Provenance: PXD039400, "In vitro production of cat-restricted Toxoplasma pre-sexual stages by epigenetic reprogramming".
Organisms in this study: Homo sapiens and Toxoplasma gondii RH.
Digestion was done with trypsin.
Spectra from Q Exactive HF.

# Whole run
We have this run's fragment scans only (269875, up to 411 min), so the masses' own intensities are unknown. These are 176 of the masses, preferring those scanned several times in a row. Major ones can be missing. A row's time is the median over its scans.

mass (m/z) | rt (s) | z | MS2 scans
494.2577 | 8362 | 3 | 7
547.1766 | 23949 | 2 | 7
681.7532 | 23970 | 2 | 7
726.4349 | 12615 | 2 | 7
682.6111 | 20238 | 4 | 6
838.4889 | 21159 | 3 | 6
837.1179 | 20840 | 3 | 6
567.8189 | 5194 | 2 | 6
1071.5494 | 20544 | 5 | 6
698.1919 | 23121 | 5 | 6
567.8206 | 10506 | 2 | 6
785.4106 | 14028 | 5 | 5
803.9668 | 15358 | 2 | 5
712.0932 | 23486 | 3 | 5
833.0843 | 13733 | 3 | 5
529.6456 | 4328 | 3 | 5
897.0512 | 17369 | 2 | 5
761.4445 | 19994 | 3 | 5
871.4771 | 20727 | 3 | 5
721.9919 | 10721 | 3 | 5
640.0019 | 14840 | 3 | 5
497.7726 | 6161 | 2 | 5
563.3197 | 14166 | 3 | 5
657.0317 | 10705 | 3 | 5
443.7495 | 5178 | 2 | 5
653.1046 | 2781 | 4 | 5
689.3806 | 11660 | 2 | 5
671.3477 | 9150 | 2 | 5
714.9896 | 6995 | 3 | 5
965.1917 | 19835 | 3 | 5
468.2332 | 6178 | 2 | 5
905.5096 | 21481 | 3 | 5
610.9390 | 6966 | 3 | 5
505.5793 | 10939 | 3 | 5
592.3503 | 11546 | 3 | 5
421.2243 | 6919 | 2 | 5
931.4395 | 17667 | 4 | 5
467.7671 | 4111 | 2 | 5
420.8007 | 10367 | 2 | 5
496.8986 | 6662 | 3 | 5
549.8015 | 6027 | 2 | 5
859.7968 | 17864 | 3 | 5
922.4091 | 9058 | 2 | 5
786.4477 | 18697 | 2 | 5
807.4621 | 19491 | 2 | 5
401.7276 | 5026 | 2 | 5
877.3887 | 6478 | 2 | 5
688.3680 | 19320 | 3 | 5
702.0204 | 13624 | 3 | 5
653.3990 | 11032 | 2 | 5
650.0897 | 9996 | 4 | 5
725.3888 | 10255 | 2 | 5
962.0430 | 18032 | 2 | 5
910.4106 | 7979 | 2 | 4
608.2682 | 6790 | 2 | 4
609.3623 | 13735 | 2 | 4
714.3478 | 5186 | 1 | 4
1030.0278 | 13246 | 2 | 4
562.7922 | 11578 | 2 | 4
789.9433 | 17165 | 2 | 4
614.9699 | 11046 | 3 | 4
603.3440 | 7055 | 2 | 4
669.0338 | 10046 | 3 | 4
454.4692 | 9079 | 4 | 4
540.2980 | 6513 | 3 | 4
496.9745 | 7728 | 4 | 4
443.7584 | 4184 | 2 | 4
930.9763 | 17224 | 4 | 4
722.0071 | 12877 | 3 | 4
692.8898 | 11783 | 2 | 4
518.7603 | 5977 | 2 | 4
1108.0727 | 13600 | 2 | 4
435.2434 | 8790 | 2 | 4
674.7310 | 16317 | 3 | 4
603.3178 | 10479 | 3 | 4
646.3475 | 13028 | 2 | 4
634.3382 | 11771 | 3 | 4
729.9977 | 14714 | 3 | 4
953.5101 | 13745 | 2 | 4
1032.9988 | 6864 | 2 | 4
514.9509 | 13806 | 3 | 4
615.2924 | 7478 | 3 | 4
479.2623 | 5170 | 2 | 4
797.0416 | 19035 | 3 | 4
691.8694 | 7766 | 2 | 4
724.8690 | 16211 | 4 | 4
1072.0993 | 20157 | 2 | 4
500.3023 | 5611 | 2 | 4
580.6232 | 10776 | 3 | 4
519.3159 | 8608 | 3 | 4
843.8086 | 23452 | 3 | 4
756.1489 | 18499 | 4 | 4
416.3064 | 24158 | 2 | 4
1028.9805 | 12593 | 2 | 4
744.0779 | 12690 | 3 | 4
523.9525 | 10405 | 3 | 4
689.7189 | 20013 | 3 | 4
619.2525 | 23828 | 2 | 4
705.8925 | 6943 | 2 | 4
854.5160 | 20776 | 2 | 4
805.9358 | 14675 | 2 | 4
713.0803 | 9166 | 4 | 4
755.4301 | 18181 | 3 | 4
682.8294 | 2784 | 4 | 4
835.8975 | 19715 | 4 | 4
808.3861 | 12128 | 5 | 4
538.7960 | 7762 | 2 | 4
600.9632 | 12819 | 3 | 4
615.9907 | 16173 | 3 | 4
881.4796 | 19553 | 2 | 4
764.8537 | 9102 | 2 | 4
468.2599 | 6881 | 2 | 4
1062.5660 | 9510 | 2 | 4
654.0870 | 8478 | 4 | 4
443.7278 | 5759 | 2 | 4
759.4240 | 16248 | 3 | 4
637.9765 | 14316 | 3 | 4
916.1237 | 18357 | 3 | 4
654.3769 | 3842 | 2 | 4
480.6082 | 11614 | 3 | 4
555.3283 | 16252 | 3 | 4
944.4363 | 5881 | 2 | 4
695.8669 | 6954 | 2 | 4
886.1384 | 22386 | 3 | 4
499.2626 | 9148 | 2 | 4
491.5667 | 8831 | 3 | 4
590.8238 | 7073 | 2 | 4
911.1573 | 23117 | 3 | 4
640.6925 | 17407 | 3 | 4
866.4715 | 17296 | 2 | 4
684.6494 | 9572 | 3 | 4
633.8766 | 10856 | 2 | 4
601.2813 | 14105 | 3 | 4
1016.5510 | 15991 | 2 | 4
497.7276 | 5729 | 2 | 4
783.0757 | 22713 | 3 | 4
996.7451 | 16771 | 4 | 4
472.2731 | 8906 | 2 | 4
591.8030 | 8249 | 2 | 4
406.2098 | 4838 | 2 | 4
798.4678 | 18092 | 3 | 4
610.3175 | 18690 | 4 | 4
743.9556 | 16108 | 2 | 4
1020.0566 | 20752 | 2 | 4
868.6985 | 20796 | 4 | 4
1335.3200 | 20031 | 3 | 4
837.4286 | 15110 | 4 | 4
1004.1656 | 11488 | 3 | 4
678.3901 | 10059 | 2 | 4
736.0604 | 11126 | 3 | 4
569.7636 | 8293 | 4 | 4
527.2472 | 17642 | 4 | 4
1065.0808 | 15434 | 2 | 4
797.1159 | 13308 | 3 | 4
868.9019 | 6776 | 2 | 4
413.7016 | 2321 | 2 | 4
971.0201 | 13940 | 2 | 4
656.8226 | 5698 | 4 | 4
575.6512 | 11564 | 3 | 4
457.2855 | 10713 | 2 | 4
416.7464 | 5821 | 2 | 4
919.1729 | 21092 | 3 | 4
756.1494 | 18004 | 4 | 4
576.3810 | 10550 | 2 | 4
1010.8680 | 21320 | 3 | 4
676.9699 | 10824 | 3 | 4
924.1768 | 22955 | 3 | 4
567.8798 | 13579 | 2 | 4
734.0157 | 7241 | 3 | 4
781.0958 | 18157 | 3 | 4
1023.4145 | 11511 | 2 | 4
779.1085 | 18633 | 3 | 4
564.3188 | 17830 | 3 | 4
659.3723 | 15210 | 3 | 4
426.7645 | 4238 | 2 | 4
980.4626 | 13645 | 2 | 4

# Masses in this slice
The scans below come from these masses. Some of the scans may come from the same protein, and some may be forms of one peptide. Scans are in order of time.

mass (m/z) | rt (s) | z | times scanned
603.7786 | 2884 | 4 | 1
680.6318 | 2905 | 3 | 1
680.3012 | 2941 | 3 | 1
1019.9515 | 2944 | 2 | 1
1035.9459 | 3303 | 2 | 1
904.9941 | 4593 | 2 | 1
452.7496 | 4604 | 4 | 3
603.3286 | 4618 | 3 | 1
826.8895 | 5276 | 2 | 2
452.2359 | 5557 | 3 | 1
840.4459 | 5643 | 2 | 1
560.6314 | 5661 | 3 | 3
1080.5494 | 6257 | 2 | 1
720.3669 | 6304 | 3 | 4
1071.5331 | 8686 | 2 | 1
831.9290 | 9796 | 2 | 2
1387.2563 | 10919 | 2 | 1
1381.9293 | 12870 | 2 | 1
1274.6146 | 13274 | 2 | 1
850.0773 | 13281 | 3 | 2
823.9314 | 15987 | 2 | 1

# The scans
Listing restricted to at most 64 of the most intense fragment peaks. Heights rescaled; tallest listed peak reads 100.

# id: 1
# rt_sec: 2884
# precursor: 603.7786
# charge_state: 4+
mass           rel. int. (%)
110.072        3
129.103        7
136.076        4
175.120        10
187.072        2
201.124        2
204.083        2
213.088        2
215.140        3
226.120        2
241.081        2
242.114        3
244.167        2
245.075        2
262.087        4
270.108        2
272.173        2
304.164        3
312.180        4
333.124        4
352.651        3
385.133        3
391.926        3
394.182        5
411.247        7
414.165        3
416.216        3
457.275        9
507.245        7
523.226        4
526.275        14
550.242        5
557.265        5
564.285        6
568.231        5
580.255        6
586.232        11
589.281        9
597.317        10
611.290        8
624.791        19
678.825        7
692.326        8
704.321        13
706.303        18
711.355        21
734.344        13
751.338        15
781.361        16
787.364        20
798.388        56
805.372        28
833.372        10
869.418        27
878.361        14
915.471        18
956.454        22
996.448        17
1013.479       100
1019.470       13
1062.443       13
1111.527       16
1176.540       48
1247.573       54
Likeliest peptide: ASSKDSQTVTC[Carbamidomethyl]AYGSASNADVHR - very high
From: SAG-related sequence SRS51 (TGVEG_308840, A0A125YTX9, Toxoplasma gondii)
Annotated peaks:
y1+	175.120
y2+	312.180
y3+	411.247
y4+	526.275
y5+	597.317
y6+	711.355
y7+	798.388
y8+	869.418
y9+	956.454
y10+	1013.479
y10++	507.245
y11+	1176.540
y12+	1247.573
b7+	704.321
b8+	805.372
y7-NH3+	781.361
y10-NH3+	996.448
y11-NH3++	580.255
b8-H2O+	787.364
b8-H2O++	394.182
AD internal	187.072
TV internal	201.124
TC[Carbamidomethyl] internal	262.087
TC[Carbamidomethyl]A internal	333.124
SQTV internal	416.216
imm H	110.072
imm Y	136.076

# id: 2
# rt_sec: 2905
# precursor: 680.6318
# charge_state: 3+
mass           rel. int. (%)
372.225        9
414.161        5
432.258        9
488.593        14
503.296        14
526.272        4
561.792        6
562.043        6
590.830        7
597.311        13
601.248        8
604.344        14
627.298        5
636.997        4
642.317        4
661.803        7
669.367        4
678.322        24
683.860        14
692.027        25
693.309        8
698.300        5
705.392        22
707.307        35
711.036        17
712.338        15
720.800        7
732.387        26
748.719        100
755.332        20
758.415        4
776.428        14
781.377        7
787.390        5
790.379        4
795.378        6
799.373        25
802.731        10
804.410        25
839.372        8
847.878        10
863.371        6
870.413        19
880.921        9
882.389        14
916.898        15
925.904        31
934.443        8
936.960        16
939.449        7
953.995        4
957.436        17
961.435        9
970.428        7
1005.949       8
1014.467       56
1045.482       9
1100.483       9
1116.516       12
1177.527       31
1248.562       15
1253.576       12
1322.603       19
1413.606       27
Likeliest peptide: DSQTVTC[Carbamidomethyl]AYGSASN[Deamidated]ADVHR - very high
From: SAG-related sequence SRS51 (TGVEG_308840, A0A125YTX9, Toxoplasma gondii)
Annotated peaks:
y4+	526.272
y5+	597.311
y6+	712.338
y7+	799.373
y8+	870.413
y9+	957.436
y10+	1014.467
y11+	1177.527
y12+	1248.562
y14++	755.332
b8+	863.371
b4-H2O+	414.161

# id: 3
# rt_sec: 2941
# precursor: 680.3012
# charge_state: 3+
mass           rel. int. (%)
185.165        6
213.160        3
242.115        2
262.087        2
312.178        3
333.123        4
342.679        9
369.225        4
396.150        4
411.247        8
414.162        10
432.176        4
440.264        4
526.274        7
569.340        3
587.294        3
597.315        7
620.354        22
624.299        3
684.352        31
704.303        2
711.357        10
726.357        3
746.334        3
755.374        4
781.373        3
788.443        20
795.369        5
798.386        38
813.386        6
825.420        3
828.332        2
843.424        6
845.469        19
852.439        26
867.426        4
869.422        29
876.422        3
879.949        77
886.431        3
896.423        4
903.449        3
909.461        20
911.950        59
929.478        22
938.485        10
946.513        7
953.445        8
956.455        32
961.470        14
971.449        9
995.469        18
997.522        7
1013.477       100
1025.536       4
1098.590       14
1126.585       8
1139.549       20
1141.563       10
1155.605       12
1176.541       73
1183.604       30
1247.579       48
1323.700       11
Compared with scan 2, this peptide measures about 0.99 Da lighter. Recurring here: that scan's y4+ and y5+. Moved by the same mass: scan 2's y6+ to 711.357, y7+ to 798.386, y8+ to 869.422, y9+ to 956.455, y10+ to 1013.477.
Likeliest peptide: DSQTVTC[Carbamidomethyl]AYGSASNADVHR - very high
From: SAG-related sequence SRS51 (TGVEG_308840, A0A125YTX9, Toxoplasma gondii)
Annotated peaks:
y2+	312.178
y3+	411.247
y4+	526.274
y5+	597.315
y6+	711.357
y7+	798.386
y8+	869.422
y9+	956.455
y10+	1013.477
y11+	1176.541
y12+	1247.579
y12++	624.299
y13++	704.303
b4+	432.176
y10-H2O+	995.469
y15-H2O++	795.369
b4-H2O+	414.162
TC[Carbamidomethyl] internal	262.087
TC[Carbamidomethyl]A internal	333.123
Another precursor seems to contribute: IVAERPGTNSTGPAPM[Oxidation]APPR [z=3] - b2+ 213.160, y3+ 369.225, y4+ 440.264, b5+ 569.340, y5+ 587.294, y6+ 684.352, y8+ 852.439, y9+ 909.461, b10+ 1025.536, b11+ 1126.585, b12+ 1183.604

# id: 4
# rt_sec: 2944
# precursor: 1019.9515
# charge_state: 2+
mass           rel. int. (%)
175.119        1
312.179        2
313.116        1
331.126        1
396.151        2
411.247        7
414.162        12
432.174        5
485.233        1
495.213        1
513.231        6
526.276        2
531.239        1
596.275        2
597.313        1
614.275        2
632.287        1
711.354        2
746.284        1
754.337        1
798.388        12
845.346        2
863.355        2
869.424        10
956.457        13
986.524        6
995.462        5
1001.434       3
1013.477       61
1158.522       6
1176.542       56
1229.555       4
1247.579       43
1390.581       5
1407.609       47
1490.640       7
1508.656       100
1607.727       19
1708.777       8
Same neutral mass as scan 3, in a different charge state and at about the same time. The peaks in common include that scan's y5+, y6+, y7+, y8+, y9+, y10+, y11+ and y12+.
Likeliest peptide: DSQTVTC[Carbamidomethyl]AYGSASNADVHR - very high
From: SAG-related sequence SRS51 (TGVEG_308840, A0A125YTX9, Toxoplasma gondii)
Annotated peaks:
y1+	175.119
y2+	312.179
y3+	411.247
y4+	526.276
y5+	597.313
y6+	711.354
y7+	798.388
y8+	869.424
y9+	956.457
y10+	1013.477
y11+	1176.542
y12+	1247.579
y13+	1407.609
y14+	1508.656
y15+	1607.727
y16+	1708.777
b3+	331.126
b4+	432.174
b5+	531.239
b6+	632.287
b8+	863.355
y10-H2O+	995.462
y11-H2O+	1158.522
y13-NH3+	1390.581
y14-H2O+	1490.640
b3-H2O+	313.116
b4-H2O+	414.162
b5-H2O+	513.231
b6-H2O+	614.275
b8-H2O+	845.346

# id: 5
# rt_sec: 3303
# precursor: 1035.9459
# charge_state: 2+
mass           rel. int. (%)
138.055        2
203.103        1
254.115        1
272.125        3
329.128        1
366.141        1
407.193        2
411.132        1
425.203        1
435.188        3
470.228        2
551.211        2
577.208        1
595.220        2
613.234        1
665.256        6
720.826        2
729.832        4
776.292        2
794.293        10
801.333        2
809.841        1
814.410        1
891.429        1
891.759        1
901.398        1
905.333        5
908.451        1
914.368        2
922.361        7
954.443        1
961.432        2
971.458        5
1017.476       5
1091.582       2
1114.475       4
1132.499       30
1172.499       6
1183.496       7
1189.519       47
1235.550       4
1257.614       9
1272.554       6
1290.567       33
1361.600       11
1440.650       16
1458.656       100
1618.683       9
Likeliest peptide: TTSYC[Carbamidomethyl]PATGPLQENC[Carbamidomethyl]DEK - very high
From: SAG-related sequence SRS51 (TGVEG_308840, A0A125YTX9, Toxoplasma gondii)
Annotated peaks:
y4+	551.211
y5+	665.256
y6+	794.293
y7+	922.361
y9+	1132.499
y10+	1189.519
y11+	1290.567
y12+	1361.600
y13+	1458.656
y13++	729.832
y14+	1618.683
y14++	809.841
b2+	203.103
b5+	613.234
y6-H2O+	776.292
y7-NH3+	905.333
y9-H2O+	1114.475
y10-NH3+	1172.499
y11-H2O+	1272.554
y13-H2O+	1440.650
y13-H2O++	720.826
y14-NH3++	801.333
b3-H2O+	272.125
b4-H2O+	435.188
b5-H2O+	595.220
C[Carbamidomethyl]PA internal	329.128
SYC[Carbamidomethyl] internal	411.132

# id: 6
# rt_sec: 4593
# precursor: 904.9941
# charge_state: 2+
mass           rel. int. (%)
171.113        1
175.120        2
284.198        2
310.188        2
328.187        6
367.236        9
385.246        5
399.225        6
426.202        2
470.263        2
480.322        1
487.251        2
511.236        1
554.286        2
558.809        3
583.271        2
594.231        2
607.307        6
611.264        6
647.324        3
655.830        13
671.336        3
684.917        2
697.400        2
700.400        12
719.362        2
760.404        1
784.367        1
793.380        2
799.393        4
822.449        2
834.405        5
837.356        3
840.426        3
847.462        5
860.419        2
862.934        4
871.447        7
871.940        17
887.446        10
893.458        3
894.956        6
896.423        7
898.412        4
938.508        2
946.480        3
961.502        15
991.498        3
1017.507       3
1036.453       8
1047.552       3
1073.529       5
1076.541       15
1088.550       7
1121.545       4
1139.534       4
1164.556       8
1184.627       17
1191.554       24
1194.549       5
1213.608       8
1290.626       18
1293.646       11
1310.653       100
Likeliest peptide: AVLTIPHDNFPEAQKK selected as M+1 - very high
From: SAG-related sequence SRS51 (TGVEG_308840, A0A125YTX9, Toxoplasma gondii)
Annotated peaks:
y6+	700.400
y9+	1076.541
y10+	1213.608
y10++	607.307
y11+	1310.653
y11++	655.830
b2+	171.113
b3+	284.198
b4+	385.246
b8+	847.462
b4-H2O+	367.236
b5-H2O+	480.322
PEAQ internal	426.202

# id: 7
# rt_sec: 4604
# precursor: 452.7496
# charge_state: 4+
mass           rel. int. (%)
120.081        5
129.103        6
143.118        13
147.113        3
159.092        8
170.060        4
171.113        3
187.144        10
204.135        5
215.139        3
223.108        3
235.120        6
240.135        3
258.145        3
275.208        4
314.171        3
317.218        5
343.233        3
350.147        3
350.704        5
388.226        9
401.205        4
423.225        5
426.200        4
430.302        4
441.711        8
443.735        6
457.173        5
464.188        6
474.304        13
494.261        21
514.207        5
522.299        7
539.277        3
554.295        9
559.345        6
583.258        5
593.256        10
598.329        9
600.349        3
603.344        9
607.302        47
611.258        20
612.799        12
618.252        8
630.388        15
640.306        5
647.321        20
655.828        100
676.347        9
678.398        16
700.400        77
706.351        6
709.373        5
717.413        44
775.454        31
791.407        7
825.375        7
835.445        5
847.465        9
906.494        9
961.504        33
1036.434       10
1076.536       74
Likeliest peptide: AVLTIPHDNFPEAQKK - very high
From: SAG-related sequence SRS51 (TGVEG_308840, A0A125YTX9, Toxoplasma gondii)
Annotated peaks:
y1+	147.113
y2+	275.208
y4+	474.304
y5+	603.344
y6+	700.400
y6++	350.704
y9+	1076.536
y10++	607.302
y11++	655.828
b2+	171.113
b8+	847.465
b9+	961.504
y1-H2O+	129.103
y11-NH3++	647.321
a2+	143.118
LT-CO internal	187.144
LT internal	215.139
PH internal	235.120
PHD internal	350.147
PEAQ internal	426.200
PHDN internal	464.188
HDNF internal	514.207
PEAQK internal	554.295
PHDNF internal	611.258
imm F	120.081

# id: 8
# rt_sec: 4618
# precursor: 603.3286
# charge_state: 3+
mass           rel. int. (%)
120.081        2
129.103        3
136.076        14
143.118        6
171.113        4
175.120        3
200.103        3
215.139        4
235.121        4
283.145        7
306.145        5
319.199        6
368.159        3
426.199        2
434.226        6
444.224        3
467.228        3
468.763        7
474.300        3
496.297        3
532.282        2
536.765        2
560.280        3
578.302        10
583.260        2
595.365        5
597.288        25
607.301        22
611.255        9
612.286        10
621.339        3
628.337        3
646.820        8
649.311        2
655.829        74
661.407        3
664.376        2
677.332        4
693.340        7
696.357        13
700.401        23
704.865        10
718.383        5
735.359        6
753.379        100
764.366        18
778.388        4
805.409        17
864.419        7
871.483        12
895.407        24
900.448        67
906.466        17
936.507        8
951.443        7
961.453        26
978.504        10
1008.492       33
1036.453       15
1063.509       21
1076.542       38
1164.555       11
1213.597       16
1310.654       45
Same neutral mass as scan 7, in a different charge state and at about the same time. Shared peaks include scan 7's b2+, y4+, y6+, y9+, y10++ and y11++.
Likeliest peptide: AVLTIPHDNFPEAQKK - high
From: SAG-related sequence SRS51 (TGVEG_308840, A0A125YTX9, Toxoplasma gondii)
Annotated peaks:
y4+	474.300
y6+	700.401
y9+	1076.542
y10+	1213.597
y10++	607.301
y11+	1310.654
y11++	655.829
b2+	171.113
y1-H2O+	129.103
y11-H2O++	646.820
a2+	143.118
PEAQ internal	426.199
PHDNF internal	611.255
imm F	120.081
Another precursor seems to contribute: AAYFGVYDTAK [z=2] - b3+ 306.145, y3+ 319.199, y4+ 434.226, y5+ 597.288, y6+ 696.357, y7+ 753.379, y8+ 900.448, y9+ 1063.509

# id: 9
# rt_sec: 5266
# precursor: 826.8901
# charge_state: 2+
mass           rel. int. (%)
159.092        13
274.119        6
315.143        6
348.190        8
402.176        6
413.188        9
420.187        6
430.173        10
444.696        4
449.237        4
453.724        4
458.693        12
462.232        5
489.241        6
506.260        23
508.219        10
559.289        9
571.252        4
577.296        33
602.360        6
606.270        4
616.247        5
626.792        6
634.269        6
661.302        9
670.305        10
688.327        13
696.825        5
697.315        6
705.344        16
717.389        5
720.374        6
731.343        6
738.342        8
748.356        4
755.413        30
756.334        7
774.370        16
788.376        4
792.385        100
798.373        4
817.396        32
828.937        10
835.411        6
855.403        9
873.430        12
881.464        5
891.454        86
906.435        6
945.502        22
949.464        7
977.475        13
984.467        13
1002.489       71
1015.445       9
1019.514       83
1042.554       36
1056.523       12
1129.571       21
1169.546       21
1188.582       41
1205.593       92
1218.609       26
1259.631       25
Likeliest peptide: SSSWWQVSQAGTSNK - very high
From: SAG-related sequence SRS51 (TGVEG_308840, A0A125YTX9, Toxoplasma gondii)
Annotated peaks:
y3+	348.190
y4+	449.237
y5+	506.260
y6+	577.296
y8+	792.385
y9+	891.454
y10+	1019.514
y11+	1205.593
b5+	634.269
y6-H2O+	559.289
y7-NH3+	688.327
y8-H2O+	774.370
y10-NH3+	1002.489
y11-NH3+	1188.582
y13-NH3++	731.343
b4-H2O+	430.173
b5-H2O+	616.247
a5+	606.270
SW internal	274.119
WQ internal	315.143
imm W	159.092

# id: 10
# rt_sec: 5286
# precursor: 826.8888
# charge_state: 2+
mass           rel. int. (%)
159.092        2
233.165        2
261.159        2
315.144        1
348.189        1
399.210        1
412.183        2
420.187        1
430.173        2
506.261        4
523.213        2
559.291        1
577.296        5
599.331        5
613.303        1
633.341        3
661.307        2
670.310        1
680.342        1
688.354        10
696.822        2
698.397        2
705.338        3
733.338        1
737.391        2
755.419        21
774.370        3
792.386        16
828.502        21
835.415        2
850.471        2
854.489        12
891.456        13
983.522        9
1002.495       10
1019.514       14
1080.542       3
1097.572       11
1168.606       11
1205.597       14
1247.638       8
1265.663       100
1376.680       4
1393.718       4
Same precursor as scan 9 and at about the same time. Shared peaks include that scan's y3+, y5+, y6+, y8+, y9+, y10+ and y11+.
Likeliest peptide: SSSWWQVSQAGTSNK - very high
From: SAG-related sequence SRS51 (TGVEG_308840, A0A125YTX9, Toxoplasma gondii)
Annotated peaks:
y2+	261.159
y3+	348.189
y5+	506.261
y6+	577.296
y8+	792.386
y9+	891.456
y10+	1019.514
y11+	1205.597
y6-H2O+	559.291
y8-H2O+	774.370
y10-NH3+	1002.495
b4-H2O+	430.173
imm W	159.092

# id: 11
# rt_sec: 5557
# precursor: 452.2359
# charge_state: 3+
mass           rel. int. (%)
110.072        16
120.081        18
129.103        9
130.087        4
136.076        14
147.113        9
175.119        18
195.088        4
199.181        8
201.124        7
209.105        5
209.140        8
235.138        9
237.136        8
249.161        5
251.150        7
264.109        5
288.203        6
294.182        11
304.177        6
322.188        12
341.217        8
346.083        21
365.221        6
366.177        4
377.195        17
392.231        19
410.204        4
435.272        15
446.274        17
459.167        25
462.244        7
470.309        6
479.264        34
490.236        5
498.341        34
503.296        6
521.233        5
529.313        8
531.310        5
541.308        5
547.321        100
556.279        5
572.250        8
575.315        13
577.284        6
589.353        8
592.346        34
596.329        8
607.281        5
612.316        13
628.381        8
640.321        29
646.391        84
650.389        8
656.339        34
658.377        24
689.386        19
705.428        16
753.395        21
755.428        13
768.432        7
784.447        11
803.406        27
Likeliest peptide: GHC[Trioxidation]LLHVTLSAR - high
From: SAG-related sequence SRS51 (TGVEG_308840, A0A125YTX9, Toxoplasma gondii)
Annotated peaks:
y1+	175.119
y4+	446.274
y5+	547.321
y6+	646.391
y7++	392.231
b2+	195.088
b3+	346.083
b4+	459.167
b5+	572.250
y5-H2O+	529.313
y6-H2O+	628.381
imm H	110.072

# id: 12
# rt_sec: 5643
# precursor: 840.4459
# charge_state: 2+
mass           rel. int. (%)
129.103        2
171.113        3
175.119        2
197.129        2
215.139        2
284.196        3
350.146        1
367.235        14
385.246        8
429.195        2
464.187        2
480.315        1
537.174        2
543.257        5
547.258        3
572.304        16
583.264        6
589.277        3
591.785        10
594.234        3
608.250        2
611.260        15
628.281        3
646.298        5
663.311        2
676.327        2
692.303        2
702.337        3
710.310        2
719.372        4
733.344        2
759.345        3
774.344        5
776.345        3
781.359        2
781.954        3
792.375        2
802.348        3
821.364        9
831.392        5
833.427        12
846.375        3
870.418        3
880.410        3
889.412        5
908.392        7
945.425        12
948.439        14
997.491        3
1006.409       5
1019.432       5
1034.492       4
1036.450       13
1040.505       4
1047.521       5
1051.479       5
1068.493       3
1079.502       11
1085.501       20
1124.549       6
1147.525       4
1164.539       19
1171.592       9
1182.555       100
Against scan 8, the neutral mass is about 128.09 Da lighter. The peaks in common include scan 8's b2+. Shifted by that mass, divided by the ion's charge: scan 8's y6+ to 572.304 (y5+ here), y9+ to 948.439 (y8+ here), y10+ to 1085.501 (y9+ here), y10++ to 543.257 (y9++ here), y11+ to 1182.555 (y10+ here).
Likeliest peptide: AVLTIPHDNFPEAQK - very high
From: SAG-related sequence SRS51 (TGVEG_308840, A0A125YTX9, Toxoplasma gondii)
Annotated peaks:
y5+	572.304
y6+	719.372
y7+	833.427
y8+	948.439
y9+	1085.501
y9++	543.257
y10+	1182.555
y10++	591.785
b2+	171.113
b3+	284.196
b4+	385.246
y1-H2O+	129.103
y6-NH3+	702.337
y10-H2O+	1164.539
y10-NH3++	583.264
b4-H2O+	367.235
b5-H2O+	480.315
LT-H2O internal	197.129
LT internal	215.139
PHD internal	350.146
PHDN internal	464.187
PHDNF internal	611.260

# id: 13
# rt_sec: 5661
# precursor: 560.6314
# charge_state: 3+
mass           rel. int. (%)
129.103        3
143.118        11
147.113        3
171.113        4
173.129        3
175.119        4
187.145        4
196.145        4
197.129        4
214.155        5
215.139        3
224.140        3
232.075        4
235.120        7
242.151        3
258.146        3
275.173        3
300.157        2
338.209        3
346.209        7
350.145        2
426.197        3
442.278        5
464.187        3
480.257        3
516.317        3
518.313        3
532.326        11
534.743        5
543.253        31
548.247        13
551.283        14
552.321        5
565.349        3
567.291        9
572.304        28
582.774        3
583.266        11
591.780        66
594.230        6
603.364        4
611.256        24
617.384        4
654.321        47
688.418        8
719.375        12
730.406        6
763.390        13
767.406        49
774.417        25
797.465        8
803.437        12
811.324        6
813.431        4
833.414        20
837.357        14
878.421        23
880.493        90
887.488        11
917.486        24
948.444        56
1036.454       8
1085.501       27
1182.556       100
Same neutral mass as scan 12, in a different charge state and at about the same time. Recurring here: that scan's y5+, y6+, y7+, y8+, y9+, y9++, y10+ and y10++.
Likeliest peptide: AVLTIPHDNFPEAQK - very high
From: SAG-related sequence SRS51 (TGVEG_308840, A0A125YTX9, Toxoplasma gondii)
Annotated peaks:
y1+	147.113
y2+	275.173
y3+	346.209
y5+	572.304
y6+	719.375
y7+	833.414
y8+	948.444
y9+	1085.501
y9++	543.253
y10+	1182.556
y10++	591.780
b2+	171.113
y1-H2O+	129.103
y2-NH3+	258.146
y9-NH3++	534.743
y10-H2O++	582.774
y10-NH3++	583.266
a2+	143.118
LT-CO internal	187.145
LT-H2O internal	197.129
LT internal	215.139
PH internal	235.120
PHD internal	350.145
PEAQ internal	426.197
PHDN internal	464.187
PHDNF internal	611.256

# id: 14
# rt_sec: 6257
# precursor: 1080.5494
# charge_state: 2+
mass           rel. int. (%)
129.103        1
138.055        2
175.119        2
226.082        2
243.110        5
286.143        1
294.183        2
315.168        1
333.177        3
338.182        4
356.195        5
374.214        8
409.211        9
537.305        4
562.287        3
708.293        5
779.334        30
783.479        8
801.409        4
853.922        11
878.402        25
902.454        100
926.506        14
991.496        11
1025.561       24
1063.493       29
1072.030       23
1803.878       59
Likeliest peptide: QNLPPVDKEFIVGC[Carbamidomethyl]TQEGK selected as M+1 - high
From: SAG-related sequence SRS51 (TGVEG_308840, A0A125YTX9, Toxoplasma gondii)
Annotated peaks:
y3+	333.177
y5+	562.287
y7+	779.334
y8+	878.402
y9+	991.496
y15++	853.922
y16+	1803.878
y16++	902.454
b2+	243.110
b3+	356.195
y1-H2O+	129.103
y3-H2O+	315.168
b2-NH3+	226.082
b3-H2O+	338.182
PPV internal	294.183
PPVD internal	409.211
PPVDK internal	537.305

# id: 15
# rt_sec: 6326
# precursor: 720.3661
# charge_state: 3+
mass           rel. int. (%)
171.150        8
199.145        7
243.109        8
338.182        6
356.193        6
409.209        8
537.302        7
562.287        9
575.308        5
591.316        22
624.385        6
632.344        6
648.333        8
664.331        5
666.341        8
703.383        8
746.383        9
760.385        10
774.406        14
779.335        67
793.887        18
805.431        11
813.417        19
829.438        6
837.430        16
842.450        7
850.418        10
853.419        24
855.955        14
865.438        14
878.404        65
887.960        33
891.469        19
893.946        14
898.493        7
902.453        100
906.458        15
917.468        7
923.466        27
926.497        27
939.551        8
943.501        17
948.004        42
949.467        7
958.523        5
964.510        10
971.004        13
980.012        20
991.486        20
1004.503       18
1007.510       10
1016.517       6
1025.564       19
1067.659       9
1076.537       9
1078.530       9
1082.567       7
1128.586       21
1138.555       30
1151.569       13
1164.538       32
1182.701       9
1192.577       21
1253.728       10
Likeliest peptide: QNLPPVDKEFIVGC[Carbamidomethyl]TQEGK - high
From: SAG-related sequence SRS51 (TGVEG_308840, A0A125YTX9, Toxoplasma gondii)
Annotated peaks:
y5+	562.287
y7+	779.335
y8+	878.404
y9+	991.486
y10+	1138.555
y16++	902.453
b2+	243.109
b3+	356.193
y16-NH3++	893.946
y18-NH3++	1007.510
b3-H2O+	338.182
b6-NH3+	632.344
b7-H2O+	746.383
b9-NH3+	1004.503
b10-NH3+	1151.569
PPVD internal	409.209
PPVDK internal	537.302

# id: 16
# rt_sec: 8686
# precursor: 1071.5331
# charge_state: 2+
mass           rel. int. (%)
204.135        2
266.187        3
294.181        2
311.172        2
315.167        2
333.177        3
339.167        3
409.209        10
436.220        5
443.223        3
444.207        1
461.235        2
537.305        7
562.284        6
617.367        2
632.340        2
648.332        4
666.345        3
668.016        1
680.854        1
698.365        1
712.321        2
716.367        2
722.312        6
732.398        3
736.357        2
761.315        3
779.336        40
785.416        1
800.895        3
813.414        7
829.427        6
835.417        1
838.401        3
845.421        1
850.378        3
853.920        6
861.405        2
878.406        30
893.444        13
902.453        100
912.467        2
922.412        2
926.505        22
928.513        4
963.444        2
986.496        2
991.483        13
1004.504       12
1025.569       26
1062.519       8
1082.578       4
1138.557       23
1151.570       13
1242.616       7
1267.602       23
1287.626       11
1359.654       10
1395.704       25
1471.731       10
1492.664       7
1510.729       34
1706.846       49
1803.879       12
Against scan 15, the neutral mass is about 17.02 Da lighter. Recurring here: that scan's y5+, y7+, y8+, y9+, y10+ and y16++. Shifted by that mass: that scan's b3+ to 339.167.
Likeliest peptide: [Gln->pyro-Glu]-QNLPPVDKEFIVGC[Carbamidomethyl]TQEGK - very high
From: SAG-related sequence SRS51 (TGVEG_308840, A0A125YTX9, Toxoplasma gondii)
Annotated peaks:
y2+	204.135
y3+	333.177
y4+	461.235
y5+	562.284
y6+	722.312
y7+	779.336
y8+	878.406
y9+	991.483
y10+	1138.557
y11+	1267.602
y12+	1395.704
y13+	1510.729
y15+	1706.846
y15++	853.920
y16+	1803.879
y16++	902.453
b3+	339.167
b4+	436.220
b6+	632.340
b9+	1004.504
b10+	1151.570
y3-H2O+	315.167
y4-H2O+	443.223
y4-NH3+	444.207
y7-H2O+	761.315
y15-NH3++	845.421
y16-H2O++	893.444
b9-H2O+	986.496
a3+	311.172
prec-H2O++	1062.519
PPV internal	294.181
PPVD internal	409.209
PPVDK internal	537.305
PPVDKE internal	666.345
PVDKEF internal	716.367

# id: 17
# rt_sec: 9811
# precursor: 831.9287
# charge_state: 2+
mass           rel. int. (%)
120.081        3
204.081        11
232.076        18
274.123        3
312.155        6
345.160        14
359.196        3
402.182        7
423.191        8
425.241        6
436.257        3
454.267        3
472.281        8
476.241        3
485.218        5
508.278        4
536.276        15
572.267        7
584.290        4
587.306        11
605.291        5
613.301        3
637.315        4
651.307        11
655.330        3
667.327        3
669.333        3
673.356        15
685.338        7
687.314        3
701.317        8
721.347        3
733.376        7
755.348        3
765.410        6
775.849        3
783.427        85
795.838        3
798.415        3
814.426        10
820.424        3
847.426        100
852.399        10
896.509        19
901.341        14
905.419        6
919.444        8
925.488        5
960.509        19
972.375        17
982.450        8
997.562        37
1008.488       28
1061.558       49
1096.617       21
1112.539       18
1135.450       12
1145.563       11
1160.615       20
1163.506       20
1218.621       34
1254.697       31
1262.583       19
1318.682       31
Likeliest peptide: C[Carbamidomethyl]AIGTVTLPVDLM[Oxidation]EK - very high
From: SAG-related sequence SRS51 (TGVEG_308840, A0A125YTX9, Toxoplasma gondii)
Annotated peaks:
y3+	423.191
y4+	536.276
y5+	651.307
y7+	847.426
y8+	960.509
y9+	1061.558
y10+	1160.615
b2+	232.076
b3+	345.160
b4+	402.182
y3-CH4SO+	359.196
y4-CH4SO+	472.281
y5-CH4SO+	587.306
y7-CH4SO+	783.427
y8-CH4SO+	896.509
y9-CH4SO+	997.562
y12-CH4SO+	1254.697
b5-H2O+	485.218
b6-H2O+	584.290
b7-H2O+	685.338
b8-H2O+	798.415
a2+	204.081
PVD internal	312.155
LPVD internal	425.241
PVDLM[Oxidation]E internal	701.317

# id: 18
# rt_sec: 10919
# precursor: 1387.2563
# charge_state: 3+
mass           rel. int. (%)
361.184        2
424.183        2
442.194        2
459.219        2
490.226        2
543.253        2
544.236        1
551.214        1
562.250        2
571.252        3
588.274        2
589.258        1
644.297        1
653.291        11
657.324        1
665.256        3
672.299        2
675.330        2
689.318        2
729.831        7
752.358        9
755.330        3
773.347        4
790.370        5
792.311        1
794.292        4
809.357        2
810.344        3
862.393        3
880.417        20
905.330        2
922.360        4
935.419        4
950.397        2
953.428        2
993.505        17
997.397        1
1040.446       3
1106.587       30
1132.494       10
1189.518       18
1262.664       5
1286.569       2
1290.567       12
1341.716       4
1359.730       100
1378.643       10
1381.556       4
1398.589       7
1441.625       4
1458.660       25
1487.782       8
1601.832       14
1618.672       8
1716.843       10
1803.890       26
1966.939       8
Likeliest peptide: DPTFTLDC[Carbamidomethyl]SSDGIM[Oxidation]QPASFTTSYC[Carbamidomethyl]PATGPLQENC[Carbamidomethyl]DEK selected as M+3 - high; or DPTFTLDC[Carbamidomethyl]SSDGIM[Oxidation]Q[Deamidated]PASFTTSYC[Carbamidomethyl]PATGPLQENC[Carbamidomethyl]DEK selected as M+2 - very low
Deamidation and a 13C precursor both add about 1 Da.
From: SAG-related sequence SRS51 (TGVEG_308840, A0A125YTX9, Toxoplasma gondii)
Annotated peaks (top candidate):
y4+	551.214
y5+	665.256
y6+	794.292
y7+	922.360
y9+	1132.494
y10+	1189.518
y11+	1290.567
y13+	1458.660
y13++	729.831
y14+	1618.672
b5+	562.250
b6+	675.330
b7+	790.370
b8+	950.397
y7-NH3+	905.330
y12-H2O++	672.299
y13-NH3+	1441.625
b5-H2O+	544.236
b6-H2O+	657.324

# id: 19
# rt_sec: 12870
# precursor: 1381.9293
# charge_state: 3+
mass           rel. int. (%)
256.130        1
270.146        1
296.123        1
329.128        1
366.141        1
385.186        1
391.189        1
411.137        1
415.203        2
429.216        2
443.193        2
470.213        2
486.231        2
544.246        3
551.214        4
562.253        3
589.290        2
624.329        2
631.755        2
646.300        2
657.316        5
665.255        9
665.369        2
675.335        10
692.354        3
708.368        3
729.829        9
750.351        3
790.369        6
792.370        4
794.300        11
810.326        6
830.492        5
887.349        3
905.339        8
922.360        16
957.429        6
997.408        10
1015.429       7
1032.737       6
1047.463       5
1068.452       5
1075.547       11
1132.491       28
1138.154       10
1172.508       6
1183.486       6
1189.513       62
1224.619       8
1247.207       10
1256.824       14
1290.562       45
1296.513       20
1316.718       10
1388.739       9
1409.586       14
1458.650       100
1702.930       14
Likeliest peptide: DPTFTLDC[Carbamidomethyl]SSDGIMQPASFTTSYC[Carbamidomethyl]PATGPLQENC[Carbamidomethyl]DEK selected as M+3 - high
From: SAG-related sequence SRS51 (TGVEG_308840, A0A125YTX9, Toxoplasma gondii)
Annotated peaks:
y3+	391.189
y4+	551.214
y5+	665.255
y6+	794.300
y7+	922.360
y9+	1132.491
y10+	1189.513
y11+	1290.562
y13+	1458.650
y13++	729.829
b5+	562.253
b6+	675.335
b7+	790.369
b12+	1296.513
b13+	1409.586
y7-NH3+	905.339
y10-NH3+	1172.508
b3-H2O+	296.123
b4-H2O+	443.193
b5-H2O+	544.246
b6-H2O+	657.316
PAS internal	256.130
PAT internal	270.146
C[Carbamidomethyl]PA internal	329.128
SYC[Carbamidomethyl] internal	411.137

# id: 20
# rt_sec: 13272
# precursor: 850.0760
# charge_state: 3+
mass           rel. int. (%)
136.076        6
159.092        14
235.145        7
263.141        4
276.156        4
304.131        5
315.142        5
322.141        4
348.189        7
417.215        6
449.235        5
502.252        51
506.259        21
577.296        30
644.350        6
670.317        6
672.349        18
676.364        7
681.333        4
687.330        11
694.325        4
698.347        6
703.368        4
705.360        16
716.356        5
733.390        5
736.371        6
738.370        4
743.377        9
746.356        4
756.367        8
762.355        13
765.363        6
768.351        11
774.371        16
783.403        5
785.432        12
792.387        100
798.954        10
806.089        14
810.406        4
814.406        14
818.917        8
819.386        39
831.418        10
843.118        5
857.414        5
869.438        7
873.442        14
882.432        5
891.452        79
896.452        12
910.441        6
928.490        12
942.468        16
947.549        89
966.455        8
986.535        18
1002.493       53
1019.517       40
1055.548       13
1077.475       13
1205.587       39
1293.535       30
Relative to scan 9, the neutral mass is about 895.44 Da heavier. Shared peaks include that scan's y3+, y4+, y5+, y6+, y8+, y9+, y10+ and y11+.
Likeliest peptide: YASILQGYSSSWWQVSQAGTSNK - very high
From: SAG-related sequence SRS51 (TGVEG_308840, A0A125YTX9, Toxoplasma gondii)
Annotated peaks:
y3+	348.189
y4+	449.235
y5+	506.259
y6+	577.296
y7+	705.360
y8+	792.387
y9+	891.452
y10+	1019.517
y11+	1205.587
b3+	322.141
b6+	676.364
b7+	733.390
b8+	896.452
y8-H2O+	774.371
y9-H2O+	873.442
y10-NH3+	1002.493
b3-H2O+	304.131
b4-H2O+	417.215
b7-NH3+	716.356
b9-NH3+	966.455
imm Y	136.076
imm W	159.092

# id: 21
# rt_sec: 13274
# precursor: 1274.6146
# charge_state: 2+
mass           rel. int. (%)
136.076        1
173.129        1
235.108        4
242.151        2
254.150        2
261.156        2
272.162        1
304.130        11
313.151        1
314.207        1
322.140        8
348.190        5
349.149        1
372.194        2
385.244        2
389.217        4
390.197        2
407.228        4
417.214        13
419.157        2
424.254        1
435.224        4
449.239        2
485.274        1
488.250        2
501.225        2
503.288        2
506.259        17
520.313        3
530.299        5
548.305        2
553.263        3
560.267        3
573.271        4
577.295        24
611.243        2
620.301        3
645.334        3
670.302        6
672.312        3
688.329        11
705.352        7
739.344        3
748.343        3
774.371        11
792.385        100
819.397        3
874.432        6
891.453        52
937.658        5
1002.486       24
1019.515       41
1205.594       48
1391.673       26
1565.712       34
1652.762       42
The same neutral mass as scan 20, at another charge and at about the same time. Recurring here: that scan's y4+, y5+, y6+, y7+, y8+, y9+, y10+ and y11+.
Likeliest peptide: YASILQGYSSSWWQVSQAGTSNK - very high
From: SAG-related sequence SRS51 (TGVEG_308840, A0A125YTX9, Toxoplasma gondii)
Annotated peaks:
y2+	261.156
y3+	348.190
y4+	449.239
y5+	506.259
y6+	577.295
y7+	705.352
y8+	792.385
y9+	891.453
y10+	1019.515
y11+	1205.594
y12+	1391.673
y15+	1652.762
b2+	235.108
b3+	322.140
b4+	435.224
b5+	548.305
y5-H2O+	488.250
y6-NH3+	560.267
y7-NH3+	688.329
y8-H2O+	774.371
y9-NH3+	874.432
y10-NH3+	1002.486
b3-H2O+	304.130
b4-H2O+	417.214
b5-H2O+	530.299
a4+	407.228
a5+	520.313
LQ internal	242.151
ASI-H2O internal	254.150
ASI internal	272.162
SIL internal	314.207
QGY internal	349.149
ASIL internal	385.244
WWQ internal	501.225
imm Y	136.076

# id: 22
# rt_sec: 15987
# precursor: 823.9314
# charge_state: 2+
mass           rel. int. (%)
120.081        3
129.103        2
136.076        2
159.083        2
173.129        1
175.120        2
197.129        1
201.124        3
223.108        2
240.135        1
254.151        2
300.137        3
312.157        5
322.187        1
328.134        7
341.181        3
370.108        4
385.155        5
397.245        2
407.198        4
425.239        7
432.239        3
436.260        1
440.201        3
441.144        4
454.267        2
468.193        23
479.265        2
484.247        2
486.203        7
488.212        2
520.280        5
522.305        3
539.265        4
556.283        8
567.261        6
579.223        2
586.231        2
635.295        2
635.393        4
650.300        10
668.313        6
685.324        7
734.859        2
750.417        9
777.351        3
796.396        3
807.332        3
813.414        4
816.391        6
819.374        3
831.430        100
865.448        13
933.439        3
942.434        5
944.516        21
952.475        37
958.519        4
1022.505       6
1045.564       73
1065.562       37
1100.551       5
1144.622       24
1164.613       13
Against scan 17, this peptide measures about 15.99 Da lighter. Shifted by that mass: scan 17's y3+ to 407.198, y4+ to 520.280, y7+ to 831.430, y8+ to 944.516, y9+ to 1045.564.
Likeliest peptide: C[Carbamidomethyl]AIGTVTLPVDLMEK - very high
From: SAG-related sequence SRS51 (TGVEG_308840, A0A125YTX9, Toxoplasma gondii)
Annotated peaks:
y3+	407.198
y4+	520.280
y7+	831.430
y8+	944.516
y9+	1045.564
y10+	1144.622
y1-H2O+	129.103
y7-H2O+	813.414
b7-H2O+	685.324
TV-CO internal	173.129
PV internal	197.129
TV internal	201.124
PVD internal	312.157
LPVD internal	425.239
PVDLM internal	556.283

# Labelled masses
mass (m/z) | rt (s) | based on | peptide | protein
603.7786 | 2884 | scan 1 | ASSKDSQTVTC[Carbamidomethyl]AYGSASNADVHR | SAG-related sequence SRS51 (A0A125YTX9)
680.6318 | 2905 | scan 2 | DSQTVTC[Carbamidomethyl]AYGSASN[Deamidated]ADVHR | SAG-related sequence SRS51 (A0A125YTX9)
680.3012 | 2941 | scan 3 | DSQTVTC[Carbamidomethyl]AYGSASNADVHR | SAG-related sequence SRS51 (A0A125YTX9)
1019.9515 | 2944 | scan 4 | DSQTVTC[Carbamidomethyl]AYGSASNADVHR | SAG-related sequence SRS51 (A0A125YTX9)
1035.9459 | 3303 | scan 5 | TTSYC[Carbamidomethyl]PATGPLQENC[Carbamidomethyl]DEK | SAG-related sequence SRS51 (A0A125YTX9)
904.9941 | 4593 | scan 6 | AVLTIPHDNFPEAQKK selected as M+1 | SAG-related sequence SRS51 (A0A125YTX9)
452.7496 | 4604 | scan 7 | AVLTIPHDNFPEAQKK | SAG-related sequence SRS51 (A0A125YTX9)
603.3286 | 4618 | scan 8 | AVLTIPHDNFPEAQKK | SAG-related sequence SRS51 (A0A125YTX9)
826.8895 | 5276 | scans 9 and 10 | SSSWWQVSQAGTSNK | SAG-related sequence SRS51 (A0A125YTX9)
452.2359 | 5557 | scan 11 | GHC[Trioxidation]LLHVTLSAR | SAG-related sequence SRS51 (A0A125YTX9)
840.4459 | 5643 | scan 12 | AVLTIPHDNFPEAQK | SAG-related sequence SRS51 (A0A125YTX9)
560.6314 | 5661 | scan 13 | AVLTIPHDNFPEAQK | SAG-related sequence SRS51 (A0A125YTX9)
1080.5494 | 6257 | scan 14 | QNLPPVDKEFIVGC[Carbamidomethyl]TQEGK selected as M+1 | SAG-related sequence SRS51 (A0A125YTX9)
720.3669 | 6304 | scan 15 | QNLPPVDKEFIVGC[Carbamidomethyl]TQEGK | SAG-related sequence SRS51 (A0A125YTX9)
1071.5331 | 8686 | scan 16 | [Gln->pyro-Glu]-QNLPPVDKEFIVGC[Carbamidomethyl]TQEGK | SAG-related sequence SRS51 (A0A125YTX9)
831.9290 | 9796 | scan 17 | C[Carbamidomethyl]AIGTVTLPVDLM[Oxidation]EK | SAG-related sequence SRS51 (A0A125YTX9)
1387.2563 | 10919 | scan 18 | DPTFTLDC[Carbamidomethyl]SSDGIM[Oxidation]QPASFTTSYC[Carbamidomethyl]PATGPLQENC[Carbamidomethyl]DEK selected as M+3 | SAG-related sequence SRS51 (A0A125YTX9)
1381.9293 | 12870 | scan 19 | DPTFTLDC[Carbamidomethyl]SSDGIMQPASFTTSYC[Carbamidomethyl]PATGPLQENC[Carbamidomethyl]DEK selected as M+3 | SAG-related sequence SRS51 (A0A125YTX9)
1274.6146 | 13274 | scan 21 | YASILQGYSSSWWQVSQAGTSNK | SAG-related sequence SRS51 (A0A125YTX9)
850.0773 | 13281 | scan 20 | YASILQGYSSSWWQVSQAGTSNK | SAG-related sequence SRS51 (A0A125YTX9)
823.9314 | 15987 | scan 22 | C[Carbamidomethyl]AIGTVTLPVDLMEK | SAG-related sequence SRS51 (A0A125YTX9)

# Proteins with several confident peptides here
- Scans 1, 2, 3, 4, 5, 6, 7, 8, 9, 10, 11, 12, 13, 14, 15, 16, 17, 18, 19, 20, 21 and 22: 11 peptides of SAG-related sequence SRS51 (TGVEG_308840, A0A125YTX9, Toxoplasma gondii). These scans cover residues 218-232, 285-338 and 345-420 of its 472 residues.